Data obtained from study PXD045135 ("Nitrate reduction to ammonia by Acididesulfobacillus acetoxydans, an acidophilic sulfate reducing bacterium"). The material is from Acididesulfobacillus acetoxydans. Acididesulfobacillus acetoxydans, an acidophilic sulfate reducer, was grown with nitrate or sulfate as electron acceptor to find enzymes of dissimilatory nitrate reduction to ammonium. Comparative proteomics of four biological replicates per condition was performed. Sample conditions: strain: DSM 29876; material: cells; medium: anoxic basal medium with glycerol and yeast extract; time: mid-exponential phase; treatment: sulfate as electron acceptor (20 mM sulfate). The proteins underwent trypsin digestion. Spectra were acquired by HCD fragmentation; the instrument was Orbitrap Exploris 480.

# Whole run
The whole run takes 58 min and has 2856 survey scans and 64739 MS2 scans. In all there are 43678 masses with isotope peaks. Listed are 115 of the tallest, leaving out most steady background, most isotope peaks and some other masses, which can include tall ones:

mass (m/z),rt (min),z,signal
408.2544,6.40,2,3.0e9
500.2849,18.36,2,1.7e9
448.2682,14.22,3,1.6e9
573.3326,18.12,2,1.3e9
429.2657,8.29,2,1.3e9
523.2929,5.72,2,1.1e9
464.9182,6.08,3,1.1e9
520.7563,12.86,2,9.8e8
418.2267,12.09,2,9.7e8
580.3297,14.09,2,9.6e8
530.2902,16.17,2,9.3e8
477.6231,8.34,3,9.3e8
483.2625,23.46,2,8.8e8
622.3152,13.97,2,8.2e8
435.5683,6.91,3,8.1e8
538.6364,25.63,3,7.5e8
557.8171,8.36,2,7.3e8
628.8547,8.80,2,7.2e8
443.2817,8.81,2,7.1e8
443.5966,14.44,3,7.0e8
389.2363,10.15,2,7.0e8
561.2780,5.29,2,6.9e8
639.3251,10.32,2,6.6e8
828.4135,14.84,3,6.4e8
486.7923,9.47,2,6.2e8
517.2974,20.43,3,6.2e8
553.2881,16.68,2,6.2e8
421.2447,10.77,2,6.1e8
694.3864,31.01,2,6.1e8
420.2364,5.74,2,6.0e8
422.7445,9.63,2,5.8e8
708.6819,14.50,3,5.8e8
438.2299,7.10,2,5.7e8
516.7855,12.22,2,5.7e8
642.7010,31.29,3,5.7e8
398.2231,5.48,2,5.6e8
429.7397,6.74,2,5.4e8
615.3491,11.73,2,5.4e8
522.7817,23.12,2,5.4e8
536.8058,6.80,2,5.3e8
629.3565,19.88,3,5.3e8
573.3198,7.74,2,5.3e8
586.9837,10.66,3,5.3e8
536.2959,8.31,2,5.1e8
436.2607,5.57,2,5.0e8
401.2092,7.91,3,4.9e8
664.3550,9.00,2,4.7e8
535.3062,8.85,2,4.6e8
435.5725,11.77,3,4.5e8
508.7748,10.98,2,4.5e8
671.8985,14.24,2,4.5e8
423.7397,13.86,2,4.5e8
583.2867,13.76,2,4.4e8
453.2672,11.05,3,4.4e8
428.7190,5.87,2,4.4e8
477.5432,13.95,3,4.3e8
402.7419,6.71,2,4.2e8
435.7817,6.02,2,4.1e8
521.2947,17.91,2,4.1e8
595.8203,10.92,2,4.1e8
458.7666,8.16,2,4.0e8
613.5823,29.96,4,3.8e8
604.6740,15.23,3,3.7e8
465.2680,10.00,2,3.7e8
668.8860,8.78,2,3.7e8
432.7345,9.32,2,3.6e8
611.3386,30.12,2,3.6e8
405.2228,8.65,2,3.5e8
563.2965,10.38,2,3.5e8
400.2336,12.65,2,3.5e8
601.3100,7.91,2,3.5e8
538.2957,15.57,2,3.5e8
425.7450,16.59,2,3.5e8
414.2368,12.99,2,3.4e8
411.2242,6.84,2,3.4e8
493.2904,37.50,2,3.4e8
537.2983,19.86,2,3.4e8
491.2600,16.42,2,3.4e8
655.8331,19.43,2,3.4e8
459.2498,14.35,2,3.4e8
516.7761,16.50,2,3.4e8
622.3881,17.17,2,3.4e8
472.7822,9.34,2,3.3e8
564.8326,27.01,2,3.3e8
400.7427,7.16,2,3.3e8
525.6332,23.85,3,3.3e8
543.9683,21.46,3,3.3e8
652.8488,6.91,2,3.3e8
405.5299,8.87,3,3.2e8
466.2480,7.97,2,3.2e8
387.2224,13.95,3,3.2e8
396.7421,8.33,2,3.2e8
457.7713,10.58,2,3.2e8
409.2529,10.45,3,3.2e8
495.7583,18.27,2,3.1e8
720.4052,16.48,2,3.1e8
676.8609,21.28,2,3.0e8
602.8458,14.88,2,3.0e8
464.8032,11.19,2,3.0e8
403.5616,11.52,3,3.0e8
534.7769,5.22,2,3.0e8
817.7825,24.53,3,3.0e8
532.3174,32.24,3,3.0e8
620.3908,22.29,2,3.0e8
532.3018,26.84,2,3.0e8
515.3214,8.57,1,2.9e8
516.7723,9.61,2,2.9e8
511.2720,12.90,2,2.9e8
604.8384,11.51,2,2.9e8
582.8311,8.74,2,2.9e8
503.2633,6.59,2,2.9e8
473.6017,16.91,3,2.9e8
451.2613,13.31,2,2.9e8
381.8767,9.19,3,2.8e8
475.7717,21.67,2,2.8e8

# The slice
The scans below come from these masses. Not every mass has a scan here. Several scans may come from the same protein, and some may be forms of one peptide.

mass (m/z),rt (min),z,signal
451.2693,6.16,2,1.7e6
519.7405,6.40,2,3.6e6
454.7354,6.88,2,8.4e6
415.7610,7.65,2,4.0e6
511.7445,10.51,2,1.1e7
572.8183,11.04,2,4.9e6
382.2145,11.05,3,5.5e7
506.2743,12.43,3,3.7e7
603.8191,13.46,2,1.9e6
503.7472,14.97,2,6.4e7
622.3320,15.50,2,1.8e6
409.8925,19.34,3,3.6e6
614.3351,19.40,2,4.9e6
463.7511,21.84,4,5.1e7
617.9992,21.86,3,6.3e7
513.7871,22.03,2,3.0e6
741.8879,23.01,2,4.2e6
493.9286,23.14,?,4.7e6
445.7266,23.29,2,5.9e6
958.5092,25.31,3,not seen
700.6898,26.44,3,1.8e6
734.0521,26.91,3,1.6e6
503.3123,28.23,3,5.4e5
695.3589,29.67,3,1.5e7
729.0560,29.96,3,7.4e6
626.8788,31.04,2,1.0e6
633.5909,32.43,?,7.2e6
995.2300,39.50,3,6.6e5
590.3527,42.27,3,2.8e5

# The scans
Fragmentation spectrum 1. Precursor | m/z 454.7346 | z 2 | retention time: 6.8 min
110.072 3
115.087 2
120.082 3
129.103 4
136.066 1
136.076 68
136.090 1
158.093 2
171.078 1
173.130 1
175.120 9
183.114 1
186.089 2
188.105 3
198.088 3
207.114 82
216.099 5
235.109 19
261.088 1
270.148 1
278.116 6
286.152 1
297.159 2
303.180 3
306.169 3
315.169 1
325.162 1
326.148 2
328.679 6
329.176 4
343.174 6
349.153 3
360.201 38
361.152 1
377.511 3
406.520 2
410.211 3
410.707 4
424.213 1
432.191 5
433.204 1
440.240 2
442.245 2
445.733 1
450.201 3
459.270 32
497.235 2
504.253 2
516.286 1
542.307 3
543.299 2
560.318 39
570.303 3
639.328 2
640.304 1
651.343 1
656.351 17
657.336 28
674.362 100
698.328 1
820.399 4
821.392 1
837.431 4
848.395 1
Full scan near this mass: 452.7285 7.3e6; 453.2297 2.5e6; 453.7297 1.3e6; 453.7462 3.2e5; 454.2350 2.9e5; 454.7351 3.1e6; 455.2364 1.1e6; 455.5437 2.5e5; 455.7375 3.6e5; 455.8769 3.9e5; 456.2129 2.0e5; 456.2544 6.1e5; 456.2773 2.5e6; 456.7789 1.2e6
Leading candidate: AYNTVGQR
Confidence: secure, 99%
Alternatives: none found
Interpreted peaks:
| m/z | ion |
|---|---|
| 136.076 | immonium Y |
| 158.093 | y(1)-NH3 |
| 175.120 | y(1) |
| 186.089 | int(GQ) |
| 188.105 | int(NT-CO) |
| 198.088 | int(NT-H2O) |
| 207.114 | a(2) |
| 216.099 | int(NT) |
| 235.109 | b(2) |
| 278.116 | int(YN) |
| 286.152 | y(2)-NH3 |
| 297.159 | int(NTV-H2O) |
| 303.180 | y(2) |
| 315.169 | int(NTV) |
| 328.679 | y(6)-H2O²⁺ |
| 343.174 | y(3)-NH3 |
| 349.153 | b(3) |
| 360.201 | y(3) |
| 410.211 | y(7)-H2O²⁺ |
| 410.707 | y(7)-NH3²⁺ |
| 432.191 | b(4)-H2O |
| 442.245 | y(4)-NH3 |
| 445.733 | prec-H2O²⁺ |
| 450.201 | b(4) |
| 459.270 | y(4) |
| 542.307 | y(5)-H2O |
| 560.318 | y(5) |
| 656.351 | y(6)-H2O |
| 657.336 | y(6)-NH3 |
| 674.362 | y(6) |
| 820.399 | y(7)-NH3 |
| 837.431 | y(7) |

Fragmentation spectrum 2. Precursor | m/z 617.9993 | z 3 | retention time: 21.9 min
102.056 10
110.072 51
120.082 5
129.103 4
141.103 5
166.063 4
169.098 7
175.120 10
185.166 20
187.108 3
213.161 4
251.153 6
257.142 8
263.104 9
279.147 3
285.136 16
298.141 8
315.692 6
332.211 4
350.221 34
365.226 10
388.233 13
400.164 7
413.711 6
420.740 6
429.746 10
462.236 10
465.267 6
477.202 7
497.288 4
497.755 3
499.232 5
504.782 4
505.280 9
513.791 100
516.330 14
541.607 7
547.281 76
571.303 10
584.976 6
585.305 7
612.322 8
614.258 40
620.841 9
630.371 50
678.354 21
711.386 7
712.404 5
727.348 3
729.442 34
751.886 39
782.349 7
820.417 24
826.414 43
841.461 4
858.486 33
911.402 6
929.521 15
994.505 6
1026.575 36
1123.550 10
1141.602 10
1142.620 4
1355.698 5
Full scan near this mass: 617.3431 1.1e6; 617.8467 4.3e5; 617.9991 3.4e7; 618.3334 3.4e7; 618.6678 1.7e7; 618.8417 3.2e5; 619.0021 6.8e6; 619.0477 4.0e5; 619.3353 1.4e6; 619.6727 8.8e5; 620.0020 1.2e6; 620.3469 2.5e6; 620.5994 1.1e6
Leading candidate: VIHFDVDPAEVNKNVR
Confidence: secure, 99%
Alternatives: none found
Interpreted peaks:
| m/z | ion |
|---|---|
| 102.056 | immonium E |
| 110.072 | immonium H |
| 120.082 | immonium F |
| 141.103 | int(PA-CO) |
| 169.098 | int(PA) |
| 175.120 | y(1) |
| 185.166 | a(2) |
| 213.161 | b(2) |
| 251.153 | int(IH) |
| 257.142 | int(HF-CO) |
| 263.104 | int(FD) |
| 285.136 | int(HF) |
| 298.141 | int(PAE) |
| 315.692 | y(5)²⁺ |
| 332.211 | b(3)-H2O |
| 350.221 | b(3) |
| 365.226 | y(6)²⁺ |
| 388.233 | y(3) |
| 400.164 | int(HFD) |
| 413.711 | b(7)²⁺ |
| 420.740 | y(7)-H2O²⁺ |
| 429.746 | y(7)²⁺ |
| 462.236 | b(8)²⁺ |
| 465.267 | y(8)²⁺ |
| 477.202 | int(FDVD) |
| 497.288 | b(4) |
| 497.755 | b(9)²⁺ |
| 499.232 | int(HFDV) |
| 504.782 | y(9)-H2O²⁺ |
| 505.280 | y(9)-NH3²⁺ |
| 513.791 | y(9)²⁺ |
| 516.330 | y(4) |
| 547.281 | y(14)³⁺ |
| 571.303 | y(10)²⁺ |
| 584.976 | y(15)³⁺ |
| 585.305 | y(15)³⁺+i |
| 612.322 | b(5) |
| 620.841 | y(11)²⁺ |
| 630.371 | y(5) |
| 678.354 | y(12)²⁺ |
| 711.386 | b(6) |
| 729.442 | y(6) |
| 751.886 | y(13)²⁺ |
| 820.417 | y(14)²⁺ |
| 826.414 | b(7) |
| 841.461 | y(7)-NH3 |
| 858.486 | y(7) |
| 929.521 | y(8) |
| 994.505 | b(9) |
| 1026.575 | y(9) |
| 1123.550 | b(10) |
| 1141.602 | y(10) |
| 1355.698 | y(12) |

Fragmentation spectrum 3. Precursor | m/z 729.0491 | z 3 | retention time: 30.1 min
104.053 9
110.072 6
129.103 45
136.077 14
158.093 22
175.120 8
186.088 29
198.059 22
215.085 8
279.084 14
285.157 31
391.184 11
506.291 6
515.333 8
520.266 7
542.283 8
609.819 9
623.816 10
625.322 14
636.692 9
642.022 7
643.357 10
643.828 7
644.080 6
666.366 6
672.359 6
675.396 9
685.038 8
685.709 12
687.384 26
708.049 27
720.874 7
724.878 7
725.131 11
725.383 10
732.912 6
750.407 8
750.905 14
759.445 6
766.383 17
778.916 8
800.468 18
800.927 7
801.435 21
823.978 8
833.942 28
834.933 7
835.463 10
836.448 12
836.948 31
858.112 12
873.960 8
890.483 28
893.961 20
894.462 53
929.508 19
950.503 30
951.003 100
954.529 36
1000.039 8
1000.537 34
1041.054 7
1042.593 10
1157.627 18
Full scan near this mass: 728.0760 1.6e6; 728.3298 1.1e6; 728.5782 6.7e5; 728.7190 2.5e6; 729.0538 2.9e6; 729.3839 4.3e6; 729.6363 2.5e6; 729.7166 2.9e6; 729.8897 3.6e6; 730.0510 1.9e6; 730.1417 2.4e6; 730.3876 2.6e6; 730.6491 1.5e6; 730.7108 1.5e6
Leading candidate: NAVLDATGVAFN[Deamidated]RLPMNPQR
Confidence: favoured, 65%
Alternatives: NAVLDATGVAFNRLPMNPQ[Deamidated]R (outside chance, 5%); something unlisted (outside chance, 30%)
Interpreted peaks, taking the likeliest candidate:
| m/z | ion |
|---|---|
| 104.053 | immonium M |
| 158.093 | a(2) |
| 175.120 | y(1) |
| 186.088 | b(2) |
| 285.157 | b(3) |
| 506.291 | y(8)²⁺ |
| 750.905 | y(13)²⁺ |
| 801.435 | y(14)²⁺ |
| 836.448 | b(16)²⁺ |
| 836.948 | y(15)²⁺ |
| 894.462 | y(16)²⁺ |
| 951.003 | y(17)²⁺ |
| 1000.537 | y(18)²⁺ |

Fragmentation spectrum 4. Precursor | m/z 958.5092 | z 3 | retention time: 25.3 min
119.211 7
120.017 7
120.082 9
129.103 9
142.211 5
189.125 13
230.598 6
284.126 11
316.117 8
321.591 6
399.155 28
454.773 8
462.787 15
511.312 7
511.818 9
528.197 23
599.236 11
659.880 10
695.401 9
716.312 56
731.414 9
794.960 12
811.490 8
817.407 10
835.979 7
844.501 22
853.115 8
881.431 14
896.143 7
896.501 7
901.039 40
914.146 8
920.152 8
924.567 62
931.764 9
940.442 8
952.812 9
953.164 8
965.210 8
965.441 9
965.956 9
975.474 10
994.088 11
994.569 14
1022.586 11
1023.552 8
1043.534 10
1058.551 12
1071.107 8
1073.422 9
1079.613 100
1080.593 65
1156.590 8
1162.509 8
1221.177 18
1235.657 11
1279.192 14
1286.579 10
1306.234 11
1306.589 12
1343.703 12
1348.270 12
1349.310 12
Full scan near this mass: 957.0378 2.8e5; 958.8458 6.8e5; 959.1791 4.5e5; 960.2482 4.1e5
Leading candidate: KLRGVEQLPPAEAAKVIGEGNPGEDEAV
Confidence: probable, 90%
Alternatives: none found
Interpreted peaks:
| m/z | ion |
|---|---|
| 189.125 | y(2) |
| 284.126 | int(PGE) |
| 316.117 | int(DEA) |
| 399.155 | int(PGED) |
| 462.787 | b(8)²⁺ |
| 511.312 | b(9)²⁺ |
| 511.818 | b(9)²⁺+i |
| 528.197 | int(PGEDE) |
| 599.236 | int(PGEDEA) |
| 659.880 | b(12)²⁺ |
| 695.401 | b(13)²⁺ |
| 716.312 | y(7) |
| 794.960 | b(15)²⁺ |
| 811.490 | b(7) |
| 835.979 | b(16)-NH3²⁺ |
| 844.501 | b(16)²⁺ |
| 901.039 | b(17)²⁺ |
| 924.567 | b(8) |
| 952.812 | prec-NH3³⁺ |
| 975.474 | y(20)²⁺ |
| 994.088 | b(19)²⁺ |
| 1022.586 | b(20)²⁺ |
| 1071.107 | b(21)-NH3²⁺ |
| 1073.422 | y(11) |
| 1079.613 | b(21)²⁺ |
| 1221.177 | b(24)²⁺ |

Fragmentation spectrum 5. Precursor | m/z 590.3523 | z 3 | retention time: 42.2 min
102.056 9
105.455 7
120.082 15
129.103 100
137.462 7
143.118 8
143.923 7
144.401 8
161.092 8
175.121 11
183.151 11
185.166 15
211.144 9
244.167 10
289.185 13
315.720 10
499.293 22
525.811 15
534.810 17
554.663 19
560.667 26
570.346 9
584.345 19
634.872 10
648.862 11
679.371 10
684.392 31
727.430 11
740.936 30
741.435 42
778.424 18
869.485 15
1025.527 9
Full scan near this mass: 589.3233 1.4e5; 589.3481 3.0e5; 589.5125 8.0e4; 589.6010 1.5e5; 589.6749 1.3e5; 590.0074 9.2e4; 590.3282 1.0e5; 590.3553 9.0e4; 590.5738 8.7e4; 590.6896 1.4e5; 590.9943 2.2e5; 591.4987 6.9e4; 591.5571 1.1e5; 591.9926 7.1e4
Leading candidate: unknown

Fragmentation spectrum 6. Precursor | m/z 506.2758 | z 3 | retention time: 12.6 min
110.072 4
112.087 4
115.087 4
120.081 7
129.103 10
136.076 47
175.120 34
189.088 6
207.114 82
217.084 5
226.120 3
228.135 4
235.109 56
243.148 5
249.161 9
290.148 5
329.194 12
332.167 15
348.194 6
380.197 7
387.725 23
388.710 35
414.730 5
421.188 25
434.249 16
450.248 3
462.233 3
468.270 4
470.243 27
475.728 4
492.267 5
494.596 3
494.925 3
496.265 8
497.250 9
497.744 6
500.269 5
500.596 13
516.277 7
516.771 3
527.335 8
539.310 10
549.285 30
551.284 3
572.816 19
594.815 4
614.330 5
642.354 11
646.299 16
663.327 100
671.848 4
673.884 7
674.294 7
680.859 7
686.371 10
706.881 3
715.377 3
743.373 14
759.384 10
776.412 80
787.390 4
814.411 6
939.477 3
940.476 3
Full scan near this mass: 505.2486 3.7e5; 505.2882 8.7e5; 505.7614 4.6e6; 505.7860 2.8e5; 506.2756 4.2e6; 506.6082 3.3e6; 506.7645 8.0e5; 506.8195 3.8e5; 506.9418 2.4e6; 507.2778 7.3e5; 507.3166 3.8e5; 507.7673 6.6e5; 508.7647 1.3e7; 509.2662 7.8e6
Leading candidate: SERLQEAFARPGR
Confidence: secure, 99%
Alternatives: none found
Interpreted peaks:
| m/z | ion |
|---|---|
| 112.087 | immonium R-NH3 |
| 120.081 | immonium F |
| 175.120 | y(1) |
| 189.088 | a(2) |
| 217.084 | b(2) |
| 329.194 | y(3) |
| 387.725 | y(7)²⁺ |
| 434.249 | y(11)³⁺ |
| 468.270 | y(4)-NH3 |
| 500.269 | prec-H2O³⁺ |
| 500.596 | prec-NH3³⁺ |
| 516.277 | y(9)²⁺ |
| 539.310 | y(5)-NH3 |
| 572.816 | y(10)²⁺ |
| 594.815 | b(10)²⁺ |
| 614.330 | b(5) |
| 642.354 | y(11)-NH3²⁺ |
| 671.848 | b(12)²⁺ |
| 686.371 | y(6)-NH3 |
| 706.881 | y(12)-NH3²⁺ |
| 715.377 | a(6) |
| 743.373 | b(6) |
| 814.411 | b(7) |

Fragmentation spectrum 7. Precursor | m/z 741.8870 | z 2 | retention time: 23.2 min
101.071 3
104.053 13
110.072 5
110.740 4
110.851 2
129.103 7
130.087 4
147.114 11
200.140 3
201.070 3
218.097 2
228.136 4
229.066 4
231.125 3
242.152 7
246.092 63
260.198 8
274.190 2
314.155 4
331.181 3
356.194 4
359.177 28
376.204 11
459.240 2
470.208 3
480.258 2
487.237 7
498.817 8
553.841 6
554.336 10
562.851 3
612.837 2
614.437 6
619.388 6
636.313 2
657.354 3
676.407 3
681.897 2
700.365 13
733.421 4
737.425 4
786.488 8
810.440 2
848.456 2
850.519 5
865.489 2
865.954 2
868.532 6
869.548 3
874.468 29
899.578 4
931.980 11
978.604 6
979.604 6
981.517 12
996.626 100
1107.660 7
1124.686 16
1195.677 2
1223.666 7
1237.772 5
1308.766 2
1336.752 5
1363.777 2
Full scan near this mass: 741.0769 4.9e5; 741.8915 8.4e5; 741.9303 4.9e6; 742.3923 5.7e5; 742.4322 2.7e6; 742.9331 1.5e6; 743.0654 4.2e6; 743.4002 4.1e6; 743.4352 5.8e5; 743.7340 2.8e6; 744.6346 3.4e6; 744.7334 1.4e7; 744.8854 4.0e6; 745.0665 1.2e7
Leading candidate: VIHFDVDPAEVNK
Confidence: favoured, 65%
Alternatives: something unlisted (outside chance, 35%)
Interpreted peaks:
| m/z | ion |
|---|---|
| 110.072 | immonium H |
| 129.103 | y(1)-H2O |
| 130.087 | y(1)-NH3 |
| 147.114 | y(1) |
| 356.194 | b(6)²⁺ |
| 657.354 | y(6) |
Another precursor seems to contribute: MNIQPLGDRVVIK, charge 2, m/z 741.93; its peaks: b(2) 246.092, y(2) 260.198, b(3) 359.177, b(4) 487.237, y(5) 614.437, y(7) 786.488, y(9) 996.626

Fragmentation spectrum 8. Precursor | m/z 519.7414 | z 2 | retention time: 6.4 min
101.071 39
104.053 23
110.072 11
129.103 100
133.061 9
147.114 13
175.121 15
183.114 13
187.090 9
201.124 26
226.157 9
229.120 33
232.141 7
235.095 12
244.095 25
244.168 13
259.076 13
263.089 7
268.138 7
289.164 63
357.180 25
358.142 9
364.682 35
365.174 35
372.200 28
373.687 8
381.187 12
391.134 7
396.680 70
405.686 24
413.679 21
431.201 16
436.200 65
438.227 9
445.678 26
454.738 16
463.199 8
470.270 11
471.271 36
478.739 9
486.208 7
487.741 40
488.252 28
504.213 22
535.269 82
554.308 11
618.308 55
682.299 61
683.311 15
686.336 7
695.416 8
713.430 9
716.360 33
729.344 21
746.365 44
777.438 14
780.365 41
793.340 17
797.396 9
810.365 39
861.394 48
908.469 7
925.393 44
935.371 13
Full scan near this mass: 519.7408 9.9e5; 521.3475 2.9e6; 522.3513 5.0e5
Leading candidate: LDQM[Oxidation]VM[Oxidation]GGR
Confidence: secure, 99%
Alternatives: none found
Interpreted peaks:
| m/z | ion |
|---|---|
| 101.071 | immonium Q |
| 104.053 | immonium M |
| 175.121 | y(1) |
| 201.124 | a(2) |
| 229.120 | b(2) |
| 232.141 | y(2) |
| 268.138 | y(5)²⁺ |
| 289.164 | y(3) |
| 357.180 | b(3) |
| 372.200 | y(4)-CH4SO |
| 373.687 | y(7)-CH4SO²⁺ |
| 405.686 | y(7)²⁺ |
| 431.201 | y(8)-CH4SO²⁺ |
| 436.200 | y(4) |
| 463.199 | y(8)²⁺ |
| 471.271 | y(5)-CH4SO |
| 486.208 | b(4)-H2O |
| 487.741 | prec-CH4SO²⁺ |
| 504.213 | b(4) |
| 535.269 | y(5) |
| 618.308 | y(6)-CH4SO |
| 682.299 | y(6) |
| 746.365 | y(7)-CH4SO |
| 793.340 | y(7)-NH3 |
| 810.365 | y(7) |
| 861.394 | y(8)-CH4SO |
| 925.393 | y(8) |

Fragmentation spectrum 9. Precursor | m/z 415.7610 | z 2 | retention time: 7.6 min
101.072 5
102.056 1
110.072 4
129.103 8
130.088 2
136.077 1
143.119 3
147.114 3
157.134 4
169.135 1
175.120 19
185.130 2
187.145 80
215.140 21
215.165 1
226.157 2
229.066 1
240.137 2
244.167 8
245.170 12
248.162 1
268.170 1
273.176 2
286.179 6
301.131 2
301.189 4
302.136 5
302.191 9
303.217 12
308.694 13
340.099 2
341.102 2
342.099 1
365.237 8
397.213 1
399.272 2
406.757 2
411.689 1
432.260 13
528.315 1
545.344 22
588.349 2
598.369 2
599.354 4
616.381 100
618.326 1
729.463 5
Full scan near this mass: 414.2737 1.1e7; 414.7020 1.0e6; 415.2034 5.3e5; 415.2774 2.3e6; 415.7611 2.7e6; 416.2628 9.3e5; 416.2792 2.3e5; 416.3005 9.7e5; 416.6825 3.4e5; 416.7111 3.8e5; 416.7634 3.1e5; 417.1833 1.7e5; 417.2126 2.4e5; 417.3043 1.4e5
Leading candidate: TLAIEKR
Confidence: secure, 99%
Alternatives: none found
Interpreted peaks:
| m/z | ion |
|---|---|
| 102.056 | immonium E |
| 157.134 | int(LA-CO) |
| 175.120 | y(1) |
| 185.130 | int(LA) |
| 187.145 | a(2) |
| 215.140 | b(2) |
| 268.170 | b(3)-H2O |
| 273.176 | y(4)²⁺ |
| 286.179 | b(3) |
| 303.217 | y(2) |
| 308.694 | y(5)²⁺ |
| 365.237 | y(6)²⁺ |
| 406.757 | prec-H2O²⁺ |
| 432.260 | y(3) |
| 528.315 | y(4)-NH3 |
| 545.344 | y(4) |
| 598.369 | y(5)-H2O |
| 599.354 | y(5)-NH3 |
| 616.381 | y(5) |
| 729.463 | y(6) |

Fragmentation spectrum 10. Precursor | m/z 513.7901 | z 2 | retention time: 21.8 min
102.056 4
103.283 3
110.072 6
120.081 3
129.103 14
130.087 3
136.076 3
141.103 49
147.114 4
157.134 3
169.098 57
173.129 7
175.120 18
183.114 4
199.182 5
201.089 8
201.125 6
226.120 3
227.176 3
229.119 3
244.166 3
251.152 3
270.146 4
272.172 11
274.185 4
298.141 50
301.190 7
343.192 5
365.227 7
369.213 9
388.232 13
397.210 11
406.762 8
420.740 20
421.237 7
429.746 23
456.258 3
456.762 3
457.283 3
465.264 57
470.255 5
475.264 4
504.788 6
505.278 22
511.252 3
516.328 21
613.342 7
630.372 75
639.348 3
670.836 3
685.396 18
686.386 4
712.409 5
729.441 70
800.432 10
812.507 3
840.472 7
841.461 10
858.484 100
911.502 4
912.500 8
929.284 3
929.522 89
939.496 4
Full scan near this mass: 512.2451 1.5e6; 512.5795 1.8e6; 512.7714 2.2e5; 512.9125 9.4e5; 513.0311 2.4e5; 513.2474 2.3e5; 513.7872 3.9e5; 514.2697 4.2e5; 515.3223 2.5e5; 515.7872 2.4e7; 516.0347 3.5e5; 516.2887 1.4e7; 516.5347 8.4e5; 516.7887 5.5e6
Relative to scan 2, this peptide measures about 825.41 Da lighter. The peaks in common include scan 2's y(4), y(5), y(6), y(6)²⁺, y(7), y(7)²⁺, y(8) and y(8)²⁺. Shifted by that mass: scan 2's b(9) to 169.098 (b(2) here), b(10) to 298.141 (b(3) here).
Leading candidate: PAEVNKNVR
Confidence: secure, 99%
Alternatives: none found
Interpreted peaks:
| m/z | ion |
|---|---|
| 102.056 | immonium E |
| 141.103 | a(2) |
| 169.098 | b(2) |
| 175.120 | y(1) |
| 201.089 | int(AE) |
| 201.125 | int(EV-CO) |
| 229.119 | int(EV) |
| 270.146 | a(3) |
| 274.185 | y(2) |
| 298.141 | b(3) |
| 365.227 | y(6)²⁺ |
| 369.213 | a(4) |
| 388.232 | y(3) |
| 397.210 | b(4) |
| 420.740 | y(7)-H2O²⁺ |
| 421.237 | y(7)-NH3²⁺ |
| 429.746 | y(7)²⁺ |
| 456.258 | y(8)-H2O²⁺ |
| 456.762 | y(8)-H2O²⁺+i |
| 465.264 | y(8)²⁺ |
| 504.788 | prec-H2O²⁺ |
| 505.278 | prec-NH3²⁺ |
| 511.252 | b(5) |
| 516.328 | y(4) |
| 613.342 | y(5)-NH3 |
| 630.372 | y(5) |
| 639.348 | b(6) |
| 712.409 | y(6)-NH3 |
| 729.441 | y(6) |
| 840.472 | y(7)-H2O |
| 841.461 | y(7)-NH3 |
| 858.484 | y(7) |
| 911.502 | y(8)-H2O |
| 912.500 | y(8)-NH3 |
| 929.522 | y(8) |

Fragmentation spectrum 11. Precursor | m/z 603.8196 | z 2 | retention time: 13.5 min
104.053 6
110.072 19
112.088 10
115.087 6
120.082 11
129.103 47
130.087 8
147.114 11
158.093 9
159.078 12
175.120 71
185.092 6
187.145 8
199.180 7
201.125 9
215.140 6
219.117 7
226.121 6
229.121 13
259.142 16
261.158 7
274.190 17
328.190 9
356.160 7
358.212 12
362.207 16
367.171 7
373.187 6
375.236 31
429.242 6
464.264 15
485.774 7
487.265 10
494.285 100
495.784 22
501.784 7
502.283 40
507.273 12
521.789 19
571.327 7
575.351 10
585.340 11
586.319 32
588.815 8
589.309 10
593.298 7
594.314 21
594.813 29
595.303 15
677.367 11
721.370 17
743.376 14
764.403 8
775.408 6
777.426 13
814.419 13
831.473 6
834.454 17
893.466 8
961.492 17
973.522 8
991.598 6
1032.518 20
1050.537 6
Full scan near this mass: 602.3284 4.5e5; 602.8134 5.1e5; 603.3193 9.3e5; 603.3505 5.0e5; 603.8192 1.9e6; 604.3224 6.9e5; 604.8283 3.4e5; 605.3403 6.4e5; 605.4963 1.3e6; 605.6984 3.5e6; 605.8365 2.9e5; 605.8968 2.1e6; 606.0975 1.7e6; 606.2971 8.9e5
Compared with scan 6, this peptide measures about 310.18 Da lighter. Recurring here: that scan's b(6), b(7) and y(1).
Leading candidate: SERLQEAFAR
Confidence: secure, 99%
Alternatives: none found
Interpreted peaks:
| m/z | ion |
|---|---|
| 112.088 | immonium R-NH3 |
| 120.082 | immonium F |
| 158.093 | y(1)-NH3 |
| 175.120 | y(1) |
| 356.160 | b(3)-NH3 |
| 373.187 | b(3) |
| 464.264 | y(4) |
| 487.265 | y(8)-NH3²⁺ |
| 495.784 | y(8)²⁺ |
| 593.298 | y(5) |
| 594.813 | prec-H2O²⁺ |
| 595.303 | prec-NH3²⁺ |
| 721.370 | y(6) |
| 743.376 | b(6) |
| 814.419 | b(7) |
| 834.454 | y(7) |
| 961.492 | b(8) |
| 973.522 | y(8)-NH3 |
| 1032.518 | b(9) |

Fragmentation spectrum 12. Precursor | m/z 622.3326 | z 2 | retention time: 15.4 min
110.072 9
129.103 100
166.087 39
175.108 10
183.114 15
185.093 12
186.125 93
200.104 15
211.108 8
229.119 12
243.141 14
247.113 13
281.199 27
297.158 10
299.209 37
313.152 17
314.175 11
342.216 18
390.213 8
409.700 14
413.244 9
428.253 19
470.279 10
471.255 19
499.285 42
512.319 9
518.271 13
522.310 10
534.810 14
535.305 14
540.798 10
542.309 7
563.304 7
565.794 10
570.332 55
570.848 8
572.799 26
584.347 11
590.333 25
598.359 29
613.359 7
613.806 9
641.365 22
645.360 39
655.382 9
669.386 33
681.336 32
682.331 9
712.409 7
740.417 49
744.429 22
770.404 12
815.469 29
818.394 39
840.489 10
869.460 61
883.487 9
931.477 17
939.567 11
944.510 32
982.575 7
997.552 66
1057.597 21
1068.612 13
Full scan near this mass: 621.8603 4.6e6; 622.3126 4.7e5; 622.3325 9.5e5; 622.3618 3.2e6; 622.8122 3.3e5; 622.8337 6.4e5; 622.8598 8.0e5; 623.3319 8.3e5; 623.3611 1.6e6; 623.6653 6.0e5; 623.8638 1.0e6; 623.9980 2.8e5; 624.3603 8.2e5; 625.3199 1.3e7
Leading candidate: VM[Oxidation]KEAFYIAR
Confidence: secure, 99%
Alternatives: none found
Interpreted peaks:
| m/z | ion |
|---|---|
| 183.114 | b(2)-CH4SO |
| 247.113 | b(2) |
| 342.216 | y(3)-NH3 |
| 499.285 | y(8)²⁺ |
| 522.310 | y(4) |
| 540.798 | y(9)-CH4SO²⁺ |
| 572.799 | y(9)²⁺ |
| 590.333 | prec-CH4SO²⁺ |
| 669.386 | y(5) |
| 740.417 | y(6) |
| 869.460 | y(7) |
| 997.552 | y(8) |
Another precursor seems to contribute: GKIEAVGGKVEVG, charge 2, m/z 621.86; its peaks: y(2) 175.108, b(2) 186.125, b(3) 299.209, b(4) 428.253, b(6) 598.359, y(7) 645.360, b(7) 655.382, b(8) 712.409, y(8) 744.429, y(9) 815.469, b(10) 939.567, y(10) 944.510, y(11) 1057.597, b(11) 1068.612

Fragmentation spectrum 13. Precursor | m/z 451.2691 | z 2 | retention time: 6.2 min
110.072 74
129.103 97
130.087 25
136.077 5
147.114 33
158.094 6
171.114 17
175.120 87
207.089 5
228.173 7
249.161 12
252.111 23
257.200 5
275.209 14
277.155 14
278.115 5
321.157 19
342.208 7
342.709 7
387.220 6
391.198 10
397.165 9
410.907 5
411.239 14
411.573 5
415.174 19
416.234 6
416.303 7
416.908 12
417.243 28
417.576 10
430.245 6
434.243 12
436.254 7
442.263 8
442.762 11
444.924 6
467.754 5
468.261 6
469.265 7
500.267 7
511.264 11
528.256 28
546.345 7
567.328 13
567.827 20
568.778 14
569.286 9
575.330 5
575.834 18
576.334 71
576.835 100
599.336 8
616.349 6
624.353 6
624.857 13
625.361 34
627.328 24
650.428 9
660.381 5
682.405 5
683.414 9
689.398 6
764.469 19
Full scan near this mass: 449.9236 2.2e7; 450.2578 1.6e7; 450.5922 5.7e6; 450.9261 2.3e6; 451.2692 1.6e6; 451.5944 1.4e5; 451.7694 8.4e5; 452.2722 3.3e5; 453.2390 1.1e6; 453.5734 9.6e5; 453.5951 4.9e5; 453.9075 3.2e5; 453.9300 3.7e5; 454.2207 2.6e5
Leading candidate: HNYLVKK
Confidence: secure, 99%
Alternatives: none found
Interpreted peaks:
| m/z | ion |
|---|---|
| 110.072 | immonium H |
| 129.103 | y(1)-H2O |
| 130.087 | y(1)-NH3 |
| 136.077 | immonium Y |
| 147.114 | y(1) |
| 252.111 | b(2) |
| 257.200 | y(2)-H2O |
| 275.209 | y(2) |
| 391.198 | int(NYL) |
| 397.165 | b(3)-H2O |
| 415.174 | b(3) |
| 442.263 | prec-H2O²⁺ |
| 500.267 | a(4) |
| 528.256 | b(4) |
| 599.336 | a(5) |
| 627.328 | b(5) |
| 650.428 | y(5) |
| 764.469 | y(6) |

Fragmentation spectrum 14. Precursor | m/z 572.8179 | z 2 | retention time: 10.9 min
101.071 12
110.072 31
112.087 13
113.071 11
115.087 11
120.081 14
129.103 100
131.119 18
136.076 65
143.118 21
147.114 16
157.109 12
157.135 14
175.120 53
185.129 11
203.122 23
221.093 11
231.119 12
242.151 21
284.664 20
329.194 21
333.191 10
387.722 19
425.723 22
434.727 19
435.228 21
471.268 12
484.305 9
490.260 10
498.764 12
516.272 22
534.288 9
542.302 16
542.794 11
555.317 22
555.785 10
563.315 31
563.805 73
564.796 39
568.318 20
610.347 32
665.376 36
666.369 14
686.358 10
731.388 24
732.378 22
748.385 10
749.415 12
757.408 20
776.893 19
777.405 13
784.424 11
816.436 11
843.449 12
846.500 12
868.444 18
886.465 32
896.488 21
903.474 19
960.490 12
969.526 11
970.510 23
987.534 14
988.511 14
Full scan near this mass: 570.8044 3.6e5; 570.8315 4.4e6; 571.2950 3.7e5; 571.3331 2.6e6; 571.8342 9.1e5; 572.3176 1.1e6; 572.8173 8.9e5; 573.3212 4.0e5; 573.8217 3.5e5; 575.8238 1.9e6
Against scan 6, this peptide measures about 372.18 Da lighter. Recurring here: that scan's y(1), y(3), y(7)²⁺ and y(9)²⁺. Moved by the same mass: that scan's b(5) to 242.151 (b(2) here).
Leading candidate: LQEAFARPGR
Confidence: probable, 95%
Alternatives: none found
Interpreted peaks:
| m/z | ion |
|---|---|
| 101.071 | immonium Q |
| 112.087 | immonium R-NH3 |
| 120.081 | immonium F |
| 157.109 | y(1)-H2O |
| 175.120 | y(1) |
| 242.151 | b(2) |
| 329.194 | y(3) |
| 387.722 | y(7)²⁺ |
| 516.272 | y(9)²⁺ |
| 563.805 | prec-H2O²⁺ |
| 757.408 | y(7)-NH3 |
| 816.436 | b(7) |
| 886.465 | y(8)-NH3 |
| 903.474 | y(8) |
| 970.510 | b(9) |

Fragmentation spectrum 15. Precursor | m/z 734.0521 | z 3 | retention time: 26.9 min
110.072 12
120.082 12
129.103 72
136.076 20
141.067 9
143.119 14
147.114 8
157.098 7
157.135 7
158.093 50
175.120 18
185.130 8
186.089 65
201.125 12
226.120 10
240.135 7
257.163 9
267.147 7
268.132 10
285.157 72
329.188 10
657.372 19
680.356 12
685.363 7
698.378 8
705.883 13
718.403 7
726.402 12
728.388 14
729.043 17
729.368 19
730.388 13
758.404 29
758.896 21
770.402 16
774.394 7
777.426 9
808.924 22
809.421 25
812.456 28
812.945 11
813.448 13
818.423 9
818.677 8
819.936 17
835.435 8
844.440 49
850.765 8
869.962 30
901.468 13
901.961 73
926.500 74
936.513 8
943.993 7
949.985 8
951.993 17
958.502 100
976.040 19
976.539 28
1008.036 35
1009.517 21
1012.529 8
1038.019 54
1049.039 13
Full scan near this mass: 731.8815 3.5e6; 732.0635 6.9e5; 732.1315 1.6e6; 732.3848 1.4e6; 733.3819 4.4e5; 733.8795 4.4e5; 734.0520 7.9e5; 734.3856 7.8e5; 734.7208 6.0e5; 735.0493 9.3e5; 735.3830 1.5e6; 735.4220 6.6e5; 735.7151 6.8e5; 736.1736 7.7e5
Leading candidate: NAVLDATGVAFNRLPM[Oxidation]NPQR
Confidence: probable, 90%
Alternatives: none found
Interpreted peaks:
| m/z | ion |
|---|---|
| 120.082 | immonium F |
| 129.103 | int(GV-CO) |
| 157.098 | int(GV) |
| 158.093 | a(2) |
| 175.120 | y(1) |
| 186.089 | b(2) |
| 226.120 | int(PQ) |
| 257.163 | a(3) |
| 267.147 | b(3)-H2O |
| 268.132 | b(3)-NH3 |
| 285.157 | b(3) |
| 680.356 | y(11)²⁺ |
| 685.363 | b(7) |
| 726.402 | y(13)-CH4SO²⁺ |
| 728.388 | prec-NH3³⁺ |
| 758.404 | y(13)²⁺ |
| 808.924 | y(14)²⁺ |
| 809.421 | y(14)²⁺+i |
| 835.435 | b(16)-NH3²⁺ |
| 844.440 | y(15)²⁺ |
| 869.962 | y(16)-CH4SO²⁺ |
| 901.961 | y(16)²⁺ |
| 926.500 | y(17)-CH4SO²⁺ |
| 949.985 | y(17)-NH3²⁺ |
| 958.502 | y(17)²⁺ |
| 976.040 | y(18)-CH4SO²⁺ |
| 976.539 | y(18)-CH4SO²⁺+i |
| 1008.036 | y(18)²⁺ |

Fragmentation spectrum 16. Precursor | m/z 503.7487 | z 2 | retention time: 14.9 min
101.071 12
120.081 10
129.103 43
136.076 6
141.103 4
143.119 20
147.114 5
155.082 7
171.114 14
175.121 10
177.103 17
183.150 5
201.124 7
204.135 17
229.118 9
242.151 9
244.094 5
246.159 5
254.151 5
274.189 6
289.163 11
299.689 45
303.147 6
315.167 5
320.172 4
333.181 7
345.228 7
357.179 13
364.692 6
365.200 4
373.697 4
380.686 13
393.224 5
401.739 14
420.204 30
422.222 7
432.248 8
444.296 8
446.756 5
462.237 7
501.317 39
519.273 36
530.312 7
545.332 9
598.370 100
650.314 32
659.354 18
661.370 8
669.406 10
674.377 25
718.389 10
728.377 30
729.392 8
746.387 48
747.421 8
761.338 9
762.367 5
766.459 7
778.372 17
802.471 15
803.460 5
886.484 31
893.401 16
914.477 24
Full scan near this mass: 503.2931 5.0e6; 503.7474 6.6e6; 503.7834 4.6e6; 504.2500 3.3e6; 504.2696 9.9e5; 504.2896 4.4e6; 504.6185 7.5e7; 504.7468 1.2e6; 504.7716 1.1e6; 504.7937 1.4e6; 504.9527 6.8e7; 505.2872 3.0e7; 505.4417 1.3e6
Against scan 8, the neutral mass is about 31.99 Da lighter. The peaks in common include that scan's b(2), b(3), y(1) and y(3). Moved by the same mass: that scan's y(6) to 650.314, y(7) to 778.372, y(8) to 893.401.
Leading candidate: LDQMVMGGR
Confidence: secure, 99%
Alternatives: none found
Interpreted peaks:
| m/z | ion |
|---|---|
| 101.071 | immonium Q |
| 175.121 | y(1) |
| 201.124 | a(2) |
| 229.118 | b(2) |
| 289.163 | y(3) |
| 357.179 | b(3) |
| 420.204 | y(4) |
| 519.273 | y(5) |
| 650.314 | y(6) |
| 778.372 | y(7) |
| 893.401 | y(8) |
Another precursor seems to contribute: YRPIESPAPGVVAR, charge 3, m/z 504.62; its peaks: y(2) 246.159, b(2) 320.172, y(3) 345.228, y(4) 444.296, y(5) 501.317, b(4) 530.312, y(6) 598.370, b(5) 659.354, y(7) 669.406, b(6) 746.387, y(8) 766.459, b(8) 914.477

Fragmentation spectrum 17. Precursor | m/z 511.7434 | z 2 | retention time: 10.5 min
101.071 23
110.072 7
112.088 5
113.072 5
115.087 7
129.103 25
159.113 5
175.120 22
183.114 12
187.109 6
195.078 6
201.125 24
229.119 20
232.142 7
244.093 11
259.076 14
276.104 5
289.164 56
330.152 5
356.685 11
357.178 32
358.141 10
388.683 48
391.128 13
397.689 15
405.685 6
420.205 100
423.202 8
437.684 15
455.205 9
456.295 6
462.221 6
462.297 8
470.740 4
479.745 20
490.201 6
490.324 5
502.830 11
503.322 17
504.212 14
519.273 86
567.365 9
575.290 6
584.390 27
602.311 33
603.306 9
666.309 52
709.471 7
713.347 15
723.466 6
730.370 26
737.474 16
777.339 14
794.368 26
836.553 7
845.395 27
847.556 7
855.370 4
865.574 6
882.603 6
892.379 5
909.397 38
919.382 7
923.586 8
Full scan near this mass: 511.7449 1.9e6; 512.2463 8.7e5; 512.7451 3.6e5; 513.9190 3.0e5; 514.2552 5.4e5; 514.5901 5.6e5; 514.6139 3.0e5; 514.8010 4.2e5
Relative to scan 8, this peptide measures about 16.00 Da lighter. Shared peaks include that scan's b(2), b(3), b(4), y(1), y(2) and y(3). Moved by the same mass, divided by the ion's charge: scan 8's y(4) to 420.205, y(5) to 519.273, y(6) to 666.309, y(7) to 794.368, y(7)²⁺ to 397.689.
Leading candidate: LDQM[Oxidation]VMGGR
Confidence: secure, 99%
Alternatives: none found
Interpreted peaks:
| m/z | ion |
|---|---|
| 101.071 | immonium Q |
| 112.088 | immonium R-NH3 |
| 175.120 | y(1) |
| 201.125 | a(2) |
| 229.119 | b(2) |
| 232.142 | y(2) |
| 244.093 | int(DQ) |
| 276.104 | int(QM[Oxidation]) |
| 289.164 | y(3) |
| 357.178 | b(3) |
| 391.128 | int(DQM[Oxidation]) |
| 397.689 | y(7)²⁺ |
| 420.205 | y(4) |
| 423.202 | y(8)-CH4SO²⁺ |
| 455.205 | y(8)²⁺ |
| 479.745 | prec-CH4SO²⁺ |
| 490.201 | int(DQM[Oxidation]V) |
| 504.212 | b(4) |
| 519.273 | y(5) |
| 602.311 | y(6)-CH4SO |
| 666.309 | y(6) |
| 730.370 | y(7)-CH4SO |
| 777.339 | y(7)-NH3 |
| 794.368 | y(7) |
| 845.395 | y(8)-CH4SO |
| 909.397 | y(8) |

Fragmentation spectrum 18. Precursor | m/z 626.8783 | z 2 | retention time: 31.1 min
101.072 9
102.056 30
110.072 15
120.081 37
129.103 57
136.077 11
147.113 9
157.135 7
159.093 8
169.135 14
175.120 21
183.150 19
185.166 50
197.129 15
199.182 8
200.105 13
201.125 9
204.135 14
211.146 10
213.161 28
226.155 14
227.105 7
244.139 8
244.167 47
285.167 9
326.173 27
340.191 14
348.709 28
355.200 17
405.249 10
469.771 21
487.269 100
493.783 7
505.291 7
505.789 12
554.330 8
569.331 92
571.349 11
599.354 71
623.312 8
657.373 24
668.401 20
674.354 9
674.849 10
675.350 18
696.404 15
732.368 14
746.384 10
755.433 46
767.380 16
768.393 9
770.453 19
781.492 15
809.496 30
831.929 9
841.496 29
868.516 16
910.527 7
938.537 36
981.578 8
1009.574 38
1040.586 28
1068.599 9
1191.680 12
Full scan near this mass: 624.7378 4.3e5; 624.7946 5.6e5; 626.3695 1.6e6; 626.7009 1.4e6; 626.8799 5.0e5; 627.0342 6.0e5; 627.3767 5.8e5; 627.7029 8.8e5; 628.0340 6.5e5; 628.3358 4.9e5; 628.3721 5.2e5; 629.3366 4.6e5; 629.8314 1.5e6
Leading candidate: IVAQALGIPWGK
Confidence: secure, 99%
Alternatives: none found
Interpreted peaks:
| m/z | ion |
|---|---|
| 101.072 | immonium Q |
| 129.103 | y(1)-H2O |
| 147.113 | y(1) |
| 159.093 | immonium W |
| 185.166 | a(2) |
| 204.135 | y(2) |
| 213.161 | b(2) |
| 487.269 | y(4) |
| 657.373 | y(6) |
| 770.453 | y(7) |
| 841.496 | y(8) |
| 1040.586 | y(10) |
Another precursor seems to contribute: SRLLEPIEALSVPVEPK, charge 3, m/z 626.37; its peaks: y(2) 244.167, y(5) 569.331, b(5) 599.354, y(6) 668.401, b(6) 696.404, y(7) 755.433, b(7) 809.496, y(8) 868.516, b(8) 938.537, b(9) 1009.574, y(10) 1068.599

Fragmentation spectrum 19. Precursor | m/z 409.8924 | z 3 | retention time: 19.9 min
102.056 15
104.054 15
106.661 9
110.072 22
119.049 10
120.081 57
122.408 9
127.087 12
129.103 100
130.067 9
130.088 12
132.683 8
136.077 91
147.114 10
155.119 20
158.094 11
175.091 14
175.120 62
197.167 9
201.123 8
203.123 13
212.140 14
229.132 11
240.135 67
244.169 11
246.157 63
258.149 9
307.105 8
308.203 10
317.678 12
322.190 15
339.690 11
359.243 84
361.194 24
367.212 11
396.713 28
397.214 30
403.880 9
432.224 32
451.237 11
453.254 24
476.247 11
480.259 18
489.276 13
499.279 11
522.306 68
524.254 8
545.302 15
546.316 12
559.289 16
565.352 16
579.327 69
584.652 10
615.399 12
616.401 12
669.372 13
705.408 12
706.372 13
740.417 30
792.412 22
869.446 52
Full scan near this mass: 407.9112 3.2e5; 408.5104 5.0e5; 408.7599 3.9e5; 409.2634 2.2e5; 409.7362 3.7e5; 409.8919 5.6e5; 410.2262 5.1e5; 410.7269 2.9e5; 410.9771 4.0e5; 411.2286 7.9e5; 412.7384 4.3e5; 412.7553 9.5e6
Relative to scan 12, this peptide measures about 16.00 Da lighter. The peaks in common include that scan's y(4), y(5), y(6), y(7) and y(8)²⁺.
Leading candidate: VMKEAFYIAR
Confidence: secure, 99%
Alternatives: none found
Interpreted peaks:
| m/z | ion |
|---|---|
| 102.056 | immonium E |
| 104.054 | immonium M |
| 120.081 | immonium F |
| 136.077 | immonium Y |
| 158.094 | y(1)-NH3 |
| 175.120 | y(1) |
| 203.123 | a(2) |
| 229.132 | y(2)-NH3 |
| 246.157 | y(2) |
| 359.243 | y(3) |
| 403.880 | prec-H2O³⁺ |
| 499.279 | y(8)²⁺ |
| 522.306 | y(4) |
| 559.289 | b(5) |
| 669.372 | y(5) |
| 706.372 | b(6) |
| 740.417 | y(6) |
| 869.446 | y(7) |

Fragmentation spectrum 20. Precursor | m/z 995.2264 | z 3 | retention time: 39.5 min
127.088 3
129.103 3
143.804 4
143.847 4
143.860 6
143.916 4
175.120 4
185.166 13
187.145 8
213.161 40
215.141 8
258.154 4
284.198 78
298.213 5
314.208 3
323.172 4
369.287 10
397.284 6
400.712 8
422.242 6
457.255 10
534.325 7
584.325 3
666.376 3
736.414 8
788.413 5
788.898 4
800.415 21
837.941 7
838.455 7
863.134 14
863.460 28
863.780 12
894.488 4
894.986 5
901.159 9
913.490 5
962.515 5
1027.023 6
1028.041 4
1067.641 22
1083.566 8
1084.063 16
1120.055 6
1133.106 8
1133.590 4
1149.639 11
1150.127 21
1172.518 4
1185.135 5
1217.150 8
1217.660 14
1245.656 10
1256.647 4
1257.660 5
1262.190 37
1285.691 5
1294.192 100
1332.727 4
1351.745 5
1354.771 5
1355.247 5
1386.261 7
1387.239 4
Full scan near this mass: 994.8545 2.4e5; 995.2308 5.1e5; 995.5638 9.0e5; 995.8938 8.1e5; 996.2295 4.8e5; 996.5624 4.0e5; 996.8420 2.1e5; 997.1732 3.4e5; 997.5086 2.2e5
Leading candidate: VLALPGPAVLEVRIPSDEDVLPM[Oxidation]VPGGAR
Confidence: secure, 99%
Alternatives: none found
Interpreted peaks:
| m/z | ion |
|---|---|
| 175.120 | y(1) |
| 185.166 | a(2) |
| 213.161 | b(2) |
| 284.198 | b(3) |
| 298.213 | int(LAL) |
| 323.172 | int(PGPA) |
| 369.287 | a(4) |
| 397.284 | b(4) |
| 400.712 | y(8)²⁺ |
| 422.242 | int(PGPAV) |
| 457.255 | y(5) |
| 736.414 | y(8)-CH4SO |
| 800.415 | y(8) |
| 913.490 | y(9) |
| 962.515 | y(18)²⁺ |
| 1027.023 | y(19)²⁺ |
| 1083.566 | y(20)²⁺ |
| 1084.063 | y(20)²⁺+i |
| 1133.106 | y(21)²⁺ |
| 1217.150 | y(23)²⁺ |
| 1217.660 | y(23)²⁺+i |
| 1245.656 | y(24)²⁺ |
| 1256.647 | y(12) |
| 1257.660 | y(12)+i |
| 1262.190 | y(25)-CH4SO²⁺ |
| 1285.691 | y(25)-NH3²⁺ |
| 1294.192 | y(25)²⁺ |
| 1332.727 | b(26)-NH3²⁺ |
| 1386.261 | y(27)²⁺ |

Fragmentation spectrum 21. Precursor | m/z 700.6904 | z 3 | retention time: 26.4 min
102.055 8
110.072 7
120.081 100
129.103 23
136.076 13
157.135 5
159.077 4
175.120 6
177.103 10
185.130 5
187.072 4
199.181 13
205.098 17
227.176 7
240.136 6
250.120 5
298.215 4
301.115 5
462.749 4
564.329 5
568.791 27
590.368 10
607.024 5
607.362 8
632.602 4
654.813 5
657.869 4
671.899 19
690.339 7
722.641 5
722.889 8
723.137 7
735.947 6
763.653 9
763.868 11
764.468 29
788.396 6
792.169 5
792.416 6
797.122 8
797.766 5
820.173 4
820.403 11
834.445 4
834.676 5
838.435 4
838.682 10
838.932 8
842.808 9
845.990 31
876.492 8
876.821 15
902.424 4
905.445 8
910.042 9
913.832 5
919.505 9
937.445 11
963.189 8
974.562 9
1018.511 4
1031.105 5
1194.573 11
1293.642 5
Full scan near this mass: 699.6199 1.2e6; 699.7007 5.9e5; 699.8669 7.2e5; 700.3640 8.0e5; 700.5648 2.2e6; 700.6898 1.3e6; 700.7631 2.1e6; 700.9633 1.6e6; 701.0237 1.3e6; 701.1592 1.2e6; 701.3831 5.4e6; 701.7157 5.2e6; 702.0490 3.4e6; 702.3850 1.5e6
Leading candidate: LIAYLM[Oxidation]AGDPDYETSLRR
Confidence: probable, 90%
Alternatives: none found
Interpreted peaks:
| m/z | ion |
|---|---|
| 102.055 | immonium E |
| 136.076 | immonium Y |
| 175.120 | y(1) |
| 199.181 | a(2) |
| 227.176 | b(2) |
| 298.215 | b(3) |
| 462.749 | y(7)²⁺ |
| 568.791 | y(9)²⁺ |
| 654.813 | y(11)²⁺ |
| 690.339 | y(12)²⁺ |
| 788.396 | y(14)-CH4SO²⁺ |
| 820.403 | y(14)²⁺ |
| 905.445 | y(16)-CH4SO²⁺ |
| 937.445 | y(16)²⁺ |

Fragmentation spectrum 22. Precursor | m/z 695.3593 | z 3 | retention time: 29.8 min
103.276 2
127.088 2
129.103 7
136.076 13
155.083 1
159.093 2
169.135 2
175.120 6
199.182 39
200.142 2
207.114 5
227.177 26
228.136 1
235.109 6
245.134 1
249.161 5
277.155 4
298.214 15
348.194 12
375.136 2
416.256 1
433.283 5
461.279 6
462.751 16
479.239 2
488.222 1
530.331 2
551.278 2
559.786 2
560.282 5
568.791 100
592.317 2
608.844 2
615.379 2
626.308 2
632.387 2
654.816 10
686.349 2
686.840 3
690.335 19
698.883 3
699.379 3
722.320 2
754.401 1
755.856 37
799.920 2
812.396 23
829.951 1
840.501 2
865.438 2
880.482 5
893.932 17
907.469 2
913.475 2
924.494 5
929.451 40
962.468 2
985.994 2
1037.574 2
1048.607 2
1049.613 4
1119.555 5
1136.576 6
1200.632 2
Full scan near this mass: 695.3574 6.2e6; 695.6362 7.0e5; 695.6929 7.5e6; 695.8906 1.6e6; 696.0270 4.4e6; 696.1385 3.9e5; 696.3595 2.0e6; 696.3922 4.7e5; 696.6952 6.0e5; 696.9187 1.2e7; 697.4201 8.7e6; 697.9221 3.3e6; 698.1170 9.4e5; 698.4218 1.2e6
Compared with scan 21, this peptide measures about 15.99 Da lighter. Shared peaks include that scan's b(2), b(3), y(1), y(7)²⁺, y(9)²⁺, y(11)²⁺ and y(12)²⁺. Moved by the same mass, divided by the ion's charge: that scan's y(14)²⁺ to 812.396, y(16)²⁺ to 929.451.
Leading candidate: LIAYLMAGDPDYETSLRR
Confidence: secure, 99%
Alternatives: none found
Interpreted peaks:
| m/z | ion |
|---|---|
| 136.076 | immonium Y |
| 175.120 | y(1) |
| 199.182 | a(2) |
| 207.114 | int(AY-CO) |
| 227.177 | b(2) |
| 235.109 | int(AY) |
| 245.134 | int(LM) |
| 298.214 | b(3) |
| 348.194 | int(IAY) |
| 375.136 | int(MAGD) |
| 433.283 | a(4) |
| 461.279 | b(4) |
| 462.751 | y(7)²⁺ |
| 479.239 | int(AYLM) |
| 559.786 | y(9)-H2O²⁺ |
| 560.282 | y(9)-NH3²⁺ |
| 568.791 | y(9)²⁺ |
| 626.308 | y(10)²⁺ |
| 632.387 | y(5) |
| 654.816 | y(11)²⁺ |
| 690.335 | y(12)²⁺ |
| 755.856 | y(13)²⁺ |
| 812.396 | y(14)²⁺ |
| 893.932 | y(15)²⁺ |
| 907.469 | y(7)-NH3 |
| 924.494 | y(7) |
| 929.451 | y(16)²⁺ |
| 985.994 | y(17)²⁺ |
| 1119.555 | y(9)-NH3 |
| 1136.576 | y(9) |
Another precursor seems to contribute: YLKLPPQIDLSNPVYSKEYIGAAAK, charge 4, m/z 695.39; its peaks: b(2) 277.155, y(6) 530.331, b(7) 840.501, y(10) 1037.574, y(11) 1200.632

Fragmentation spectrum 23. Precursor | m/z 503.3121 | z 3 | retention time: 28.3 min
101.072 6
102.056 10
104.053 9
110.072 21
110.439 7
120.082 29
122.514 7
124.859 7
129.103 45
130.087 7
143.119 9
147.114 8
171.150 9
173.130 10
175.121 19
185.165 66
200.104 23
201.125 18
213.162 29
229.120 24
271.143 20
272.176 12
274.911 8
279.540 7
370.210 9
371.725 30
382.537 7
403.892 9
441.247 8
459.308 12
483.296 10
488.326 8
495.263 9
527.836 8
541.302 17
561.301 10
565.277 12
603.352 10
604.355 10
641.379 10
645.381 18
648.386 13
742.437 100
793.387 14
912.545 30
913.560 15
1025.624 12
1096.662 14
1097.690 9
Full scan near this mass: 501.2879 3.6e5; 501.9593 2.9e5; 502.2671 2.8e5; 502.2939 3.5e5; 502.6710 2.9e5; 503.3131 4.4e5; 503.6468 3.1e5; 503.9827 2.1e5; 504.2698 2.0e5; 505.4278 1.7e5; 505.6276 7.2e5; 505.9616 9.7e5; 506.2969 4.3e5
Relative to scan 18, this peptide measures about 255.17 Da heavier. Shared peaks include scan 18's b(2). Moved by the same mass: scan 18's y(2) to 459.308 (y(4) here), y(4) to 742.437 (y(6) here), y(6) to 912.545 (y(8) here), y(7) to 1025.624 (y(9) here), y(8) to 1096.662 (y(10) here).
Leading candidate: IVAQALGIPWGKVR
Confidence: secure, 99%
Alternatives: none found
Interpreted peaks:
| m/z | ion |
|---|---|
| 101.072 | immonium Q |
| 175.121 | y(1) |
| 185.165 | a(2) |
| 200.104 | int(AQ) |
| 213.162 | b(2) |
| 271.143 | int(AQA) |
| 370.210 | int(VAQA) |
| 371.725 | y(6)²⁺ |
| 459.308 | y(4) |
| 483.296 | b(5) |
| 604.355 | y(11)-NH3²⁺ |
| 645.381 | y(5) |
| 648.386 | y(12)²⁺ |
| 742.437 | y(6) |
| 912.545 | y(8) |
| 1025.624 | y(9) |
| 1096.662 | y(10) |

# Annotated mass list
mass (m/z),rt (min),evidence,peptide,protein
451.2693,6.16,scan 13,HNYLVKK,Acetolactate synthase (A0A8S0VX83)
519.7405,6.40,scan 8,LDQM[Oxidation]VM[Oxidation]GGR,Acetolactate synthase (A0A8S0VX83)
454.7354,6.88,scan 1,AYNTVGQR,"Aldehyde oxidase and xanthine dehydrogenase, a/b hammerhead domain protein (A0A8S0W9Z3)"
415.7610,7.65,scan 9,TLAIEKR,DNA recombination RmuC (A0A8S0WA76)
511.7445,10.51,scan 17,LDQM[Oxidation]VMGGR,Acetolactate synthase (A0A8S0VX83)
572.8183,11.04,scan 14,LQEAFARPGR,trpA
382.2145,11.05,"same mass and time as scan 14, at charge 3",LQEAFARPGR,trpA
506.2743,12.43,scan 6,SERLQEAFARPGR,trpA
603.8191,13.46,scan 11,SERLQEAFAR,trpA
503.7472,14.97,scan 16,LDQMVMGGR,Acetolactate synthase (A0A8S0VX83)
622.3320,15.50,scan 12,VM[Oxidation]KEAFYIAR,Acetolactate synthase (A0A8S0VX83)
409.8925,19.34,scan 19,VMKEAFYIAR,Acetolactate synthase (A0A8S0VX83)
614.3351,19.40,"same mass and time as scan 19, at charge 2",VMKEAFYIAR,Acetolactate synthase (A0A8S0VX83)
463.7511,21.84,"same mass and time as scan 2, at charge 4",VIHFDVDPAEVNKNVR,Acetolactate synthase (A0A8S0VX83)
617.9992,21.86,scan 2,VIHFDVDPAEVNKNVR,Acetolactate synthase (A0A8S0VX83)
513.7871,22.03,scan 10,PAEVNKNVR,Acetolactate synthase (A0A8S0VX83)
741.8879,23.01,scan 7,VIHFDVDPAEVNK (uncertain),"Acetolactate synthase (A0A8S0VX83), if the peptide is right"
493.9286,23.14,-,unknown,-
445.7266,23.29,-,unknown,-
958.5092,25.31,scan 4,KLRGVEQLPPAEAAKVIGEGNPGEDEAV,DNA recombination RmuC (A0A8S0WA76)
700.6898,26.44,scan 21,LIAYLM[Oxidation]AGDPDYETSLRR,trpA
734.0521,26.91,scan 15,NAVLDATGVAFNRLPM[Oxidation]NPQR,"Aldehyde oxidase and xanthine dehydrogenase, a/b hammerhead domain protein (A0A8S0W9Z3)"
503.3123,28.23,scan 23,IVAQALGIPWGKVR,"Aldehyde oxidase and xanthine dehydrogenase, a/b hammerhead domain protein (A0A8S0W9Z3)"
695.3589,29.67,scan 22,LIAYLMAGDPDYETSLRR,trpA
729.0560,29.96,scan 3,NAVLDATGVAFN[Deamidated]RLPMNPQR (uncertain),"Aldehyde oxidase and xanthine dehydrogenase, a/b hammerhead domain protein (A0A8S0W9Z3), if the peptide is right"
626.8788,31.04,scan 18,IVAQALGIPWGK,"Aldehyde oxidase and xanthine dehydrogenase, a/b hammerhead domain protein (A0A8S0W9Z3)"
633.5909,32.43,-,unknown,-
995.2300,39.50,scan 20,VLALPGPAVLEVRIPSDEDVLPM[Oxidation]VPGGAR,Acetolactate synthase (A0A8S0VX83)
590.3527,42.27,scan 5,unknown,-

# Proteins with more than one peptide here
- Scans 1, 15, 18 and 23: 4 peptides of Aldehyde oxidase and xanthine dehydrogenase, a/b hammerhead domain protein (DEACI_0301, A0A8S0W9Z3). These scans cover residues 2-9, 225-238 and 732-751 of its 763 residues. Scan 3 may belong here too.
- Scans 2, 8, 10, 12, 13, 16, 17, 19 and 20: 6 peptides of Acetolactate synthase (DEACI_2360, A0A8S0VX83). These scans cover residues 126-132, 139-148, 296-311 and 527-564 of its 564 residues. Scan 7 may belong here too.
- Scans 4 and 9: 2 peptides of DNA recombination RmuC (DEACI_4032, A0A8S0WA76). These scans cover residues 348-354 and 403-430 of its 430 residues.
- Scans 6, 11, 14, 21 and 22: 4 peptides of Tryptophan synthase alpha chain (trpA, A0A8S0WGP0). These scans cover residues 2-14 and 19-36 of its 279 residues.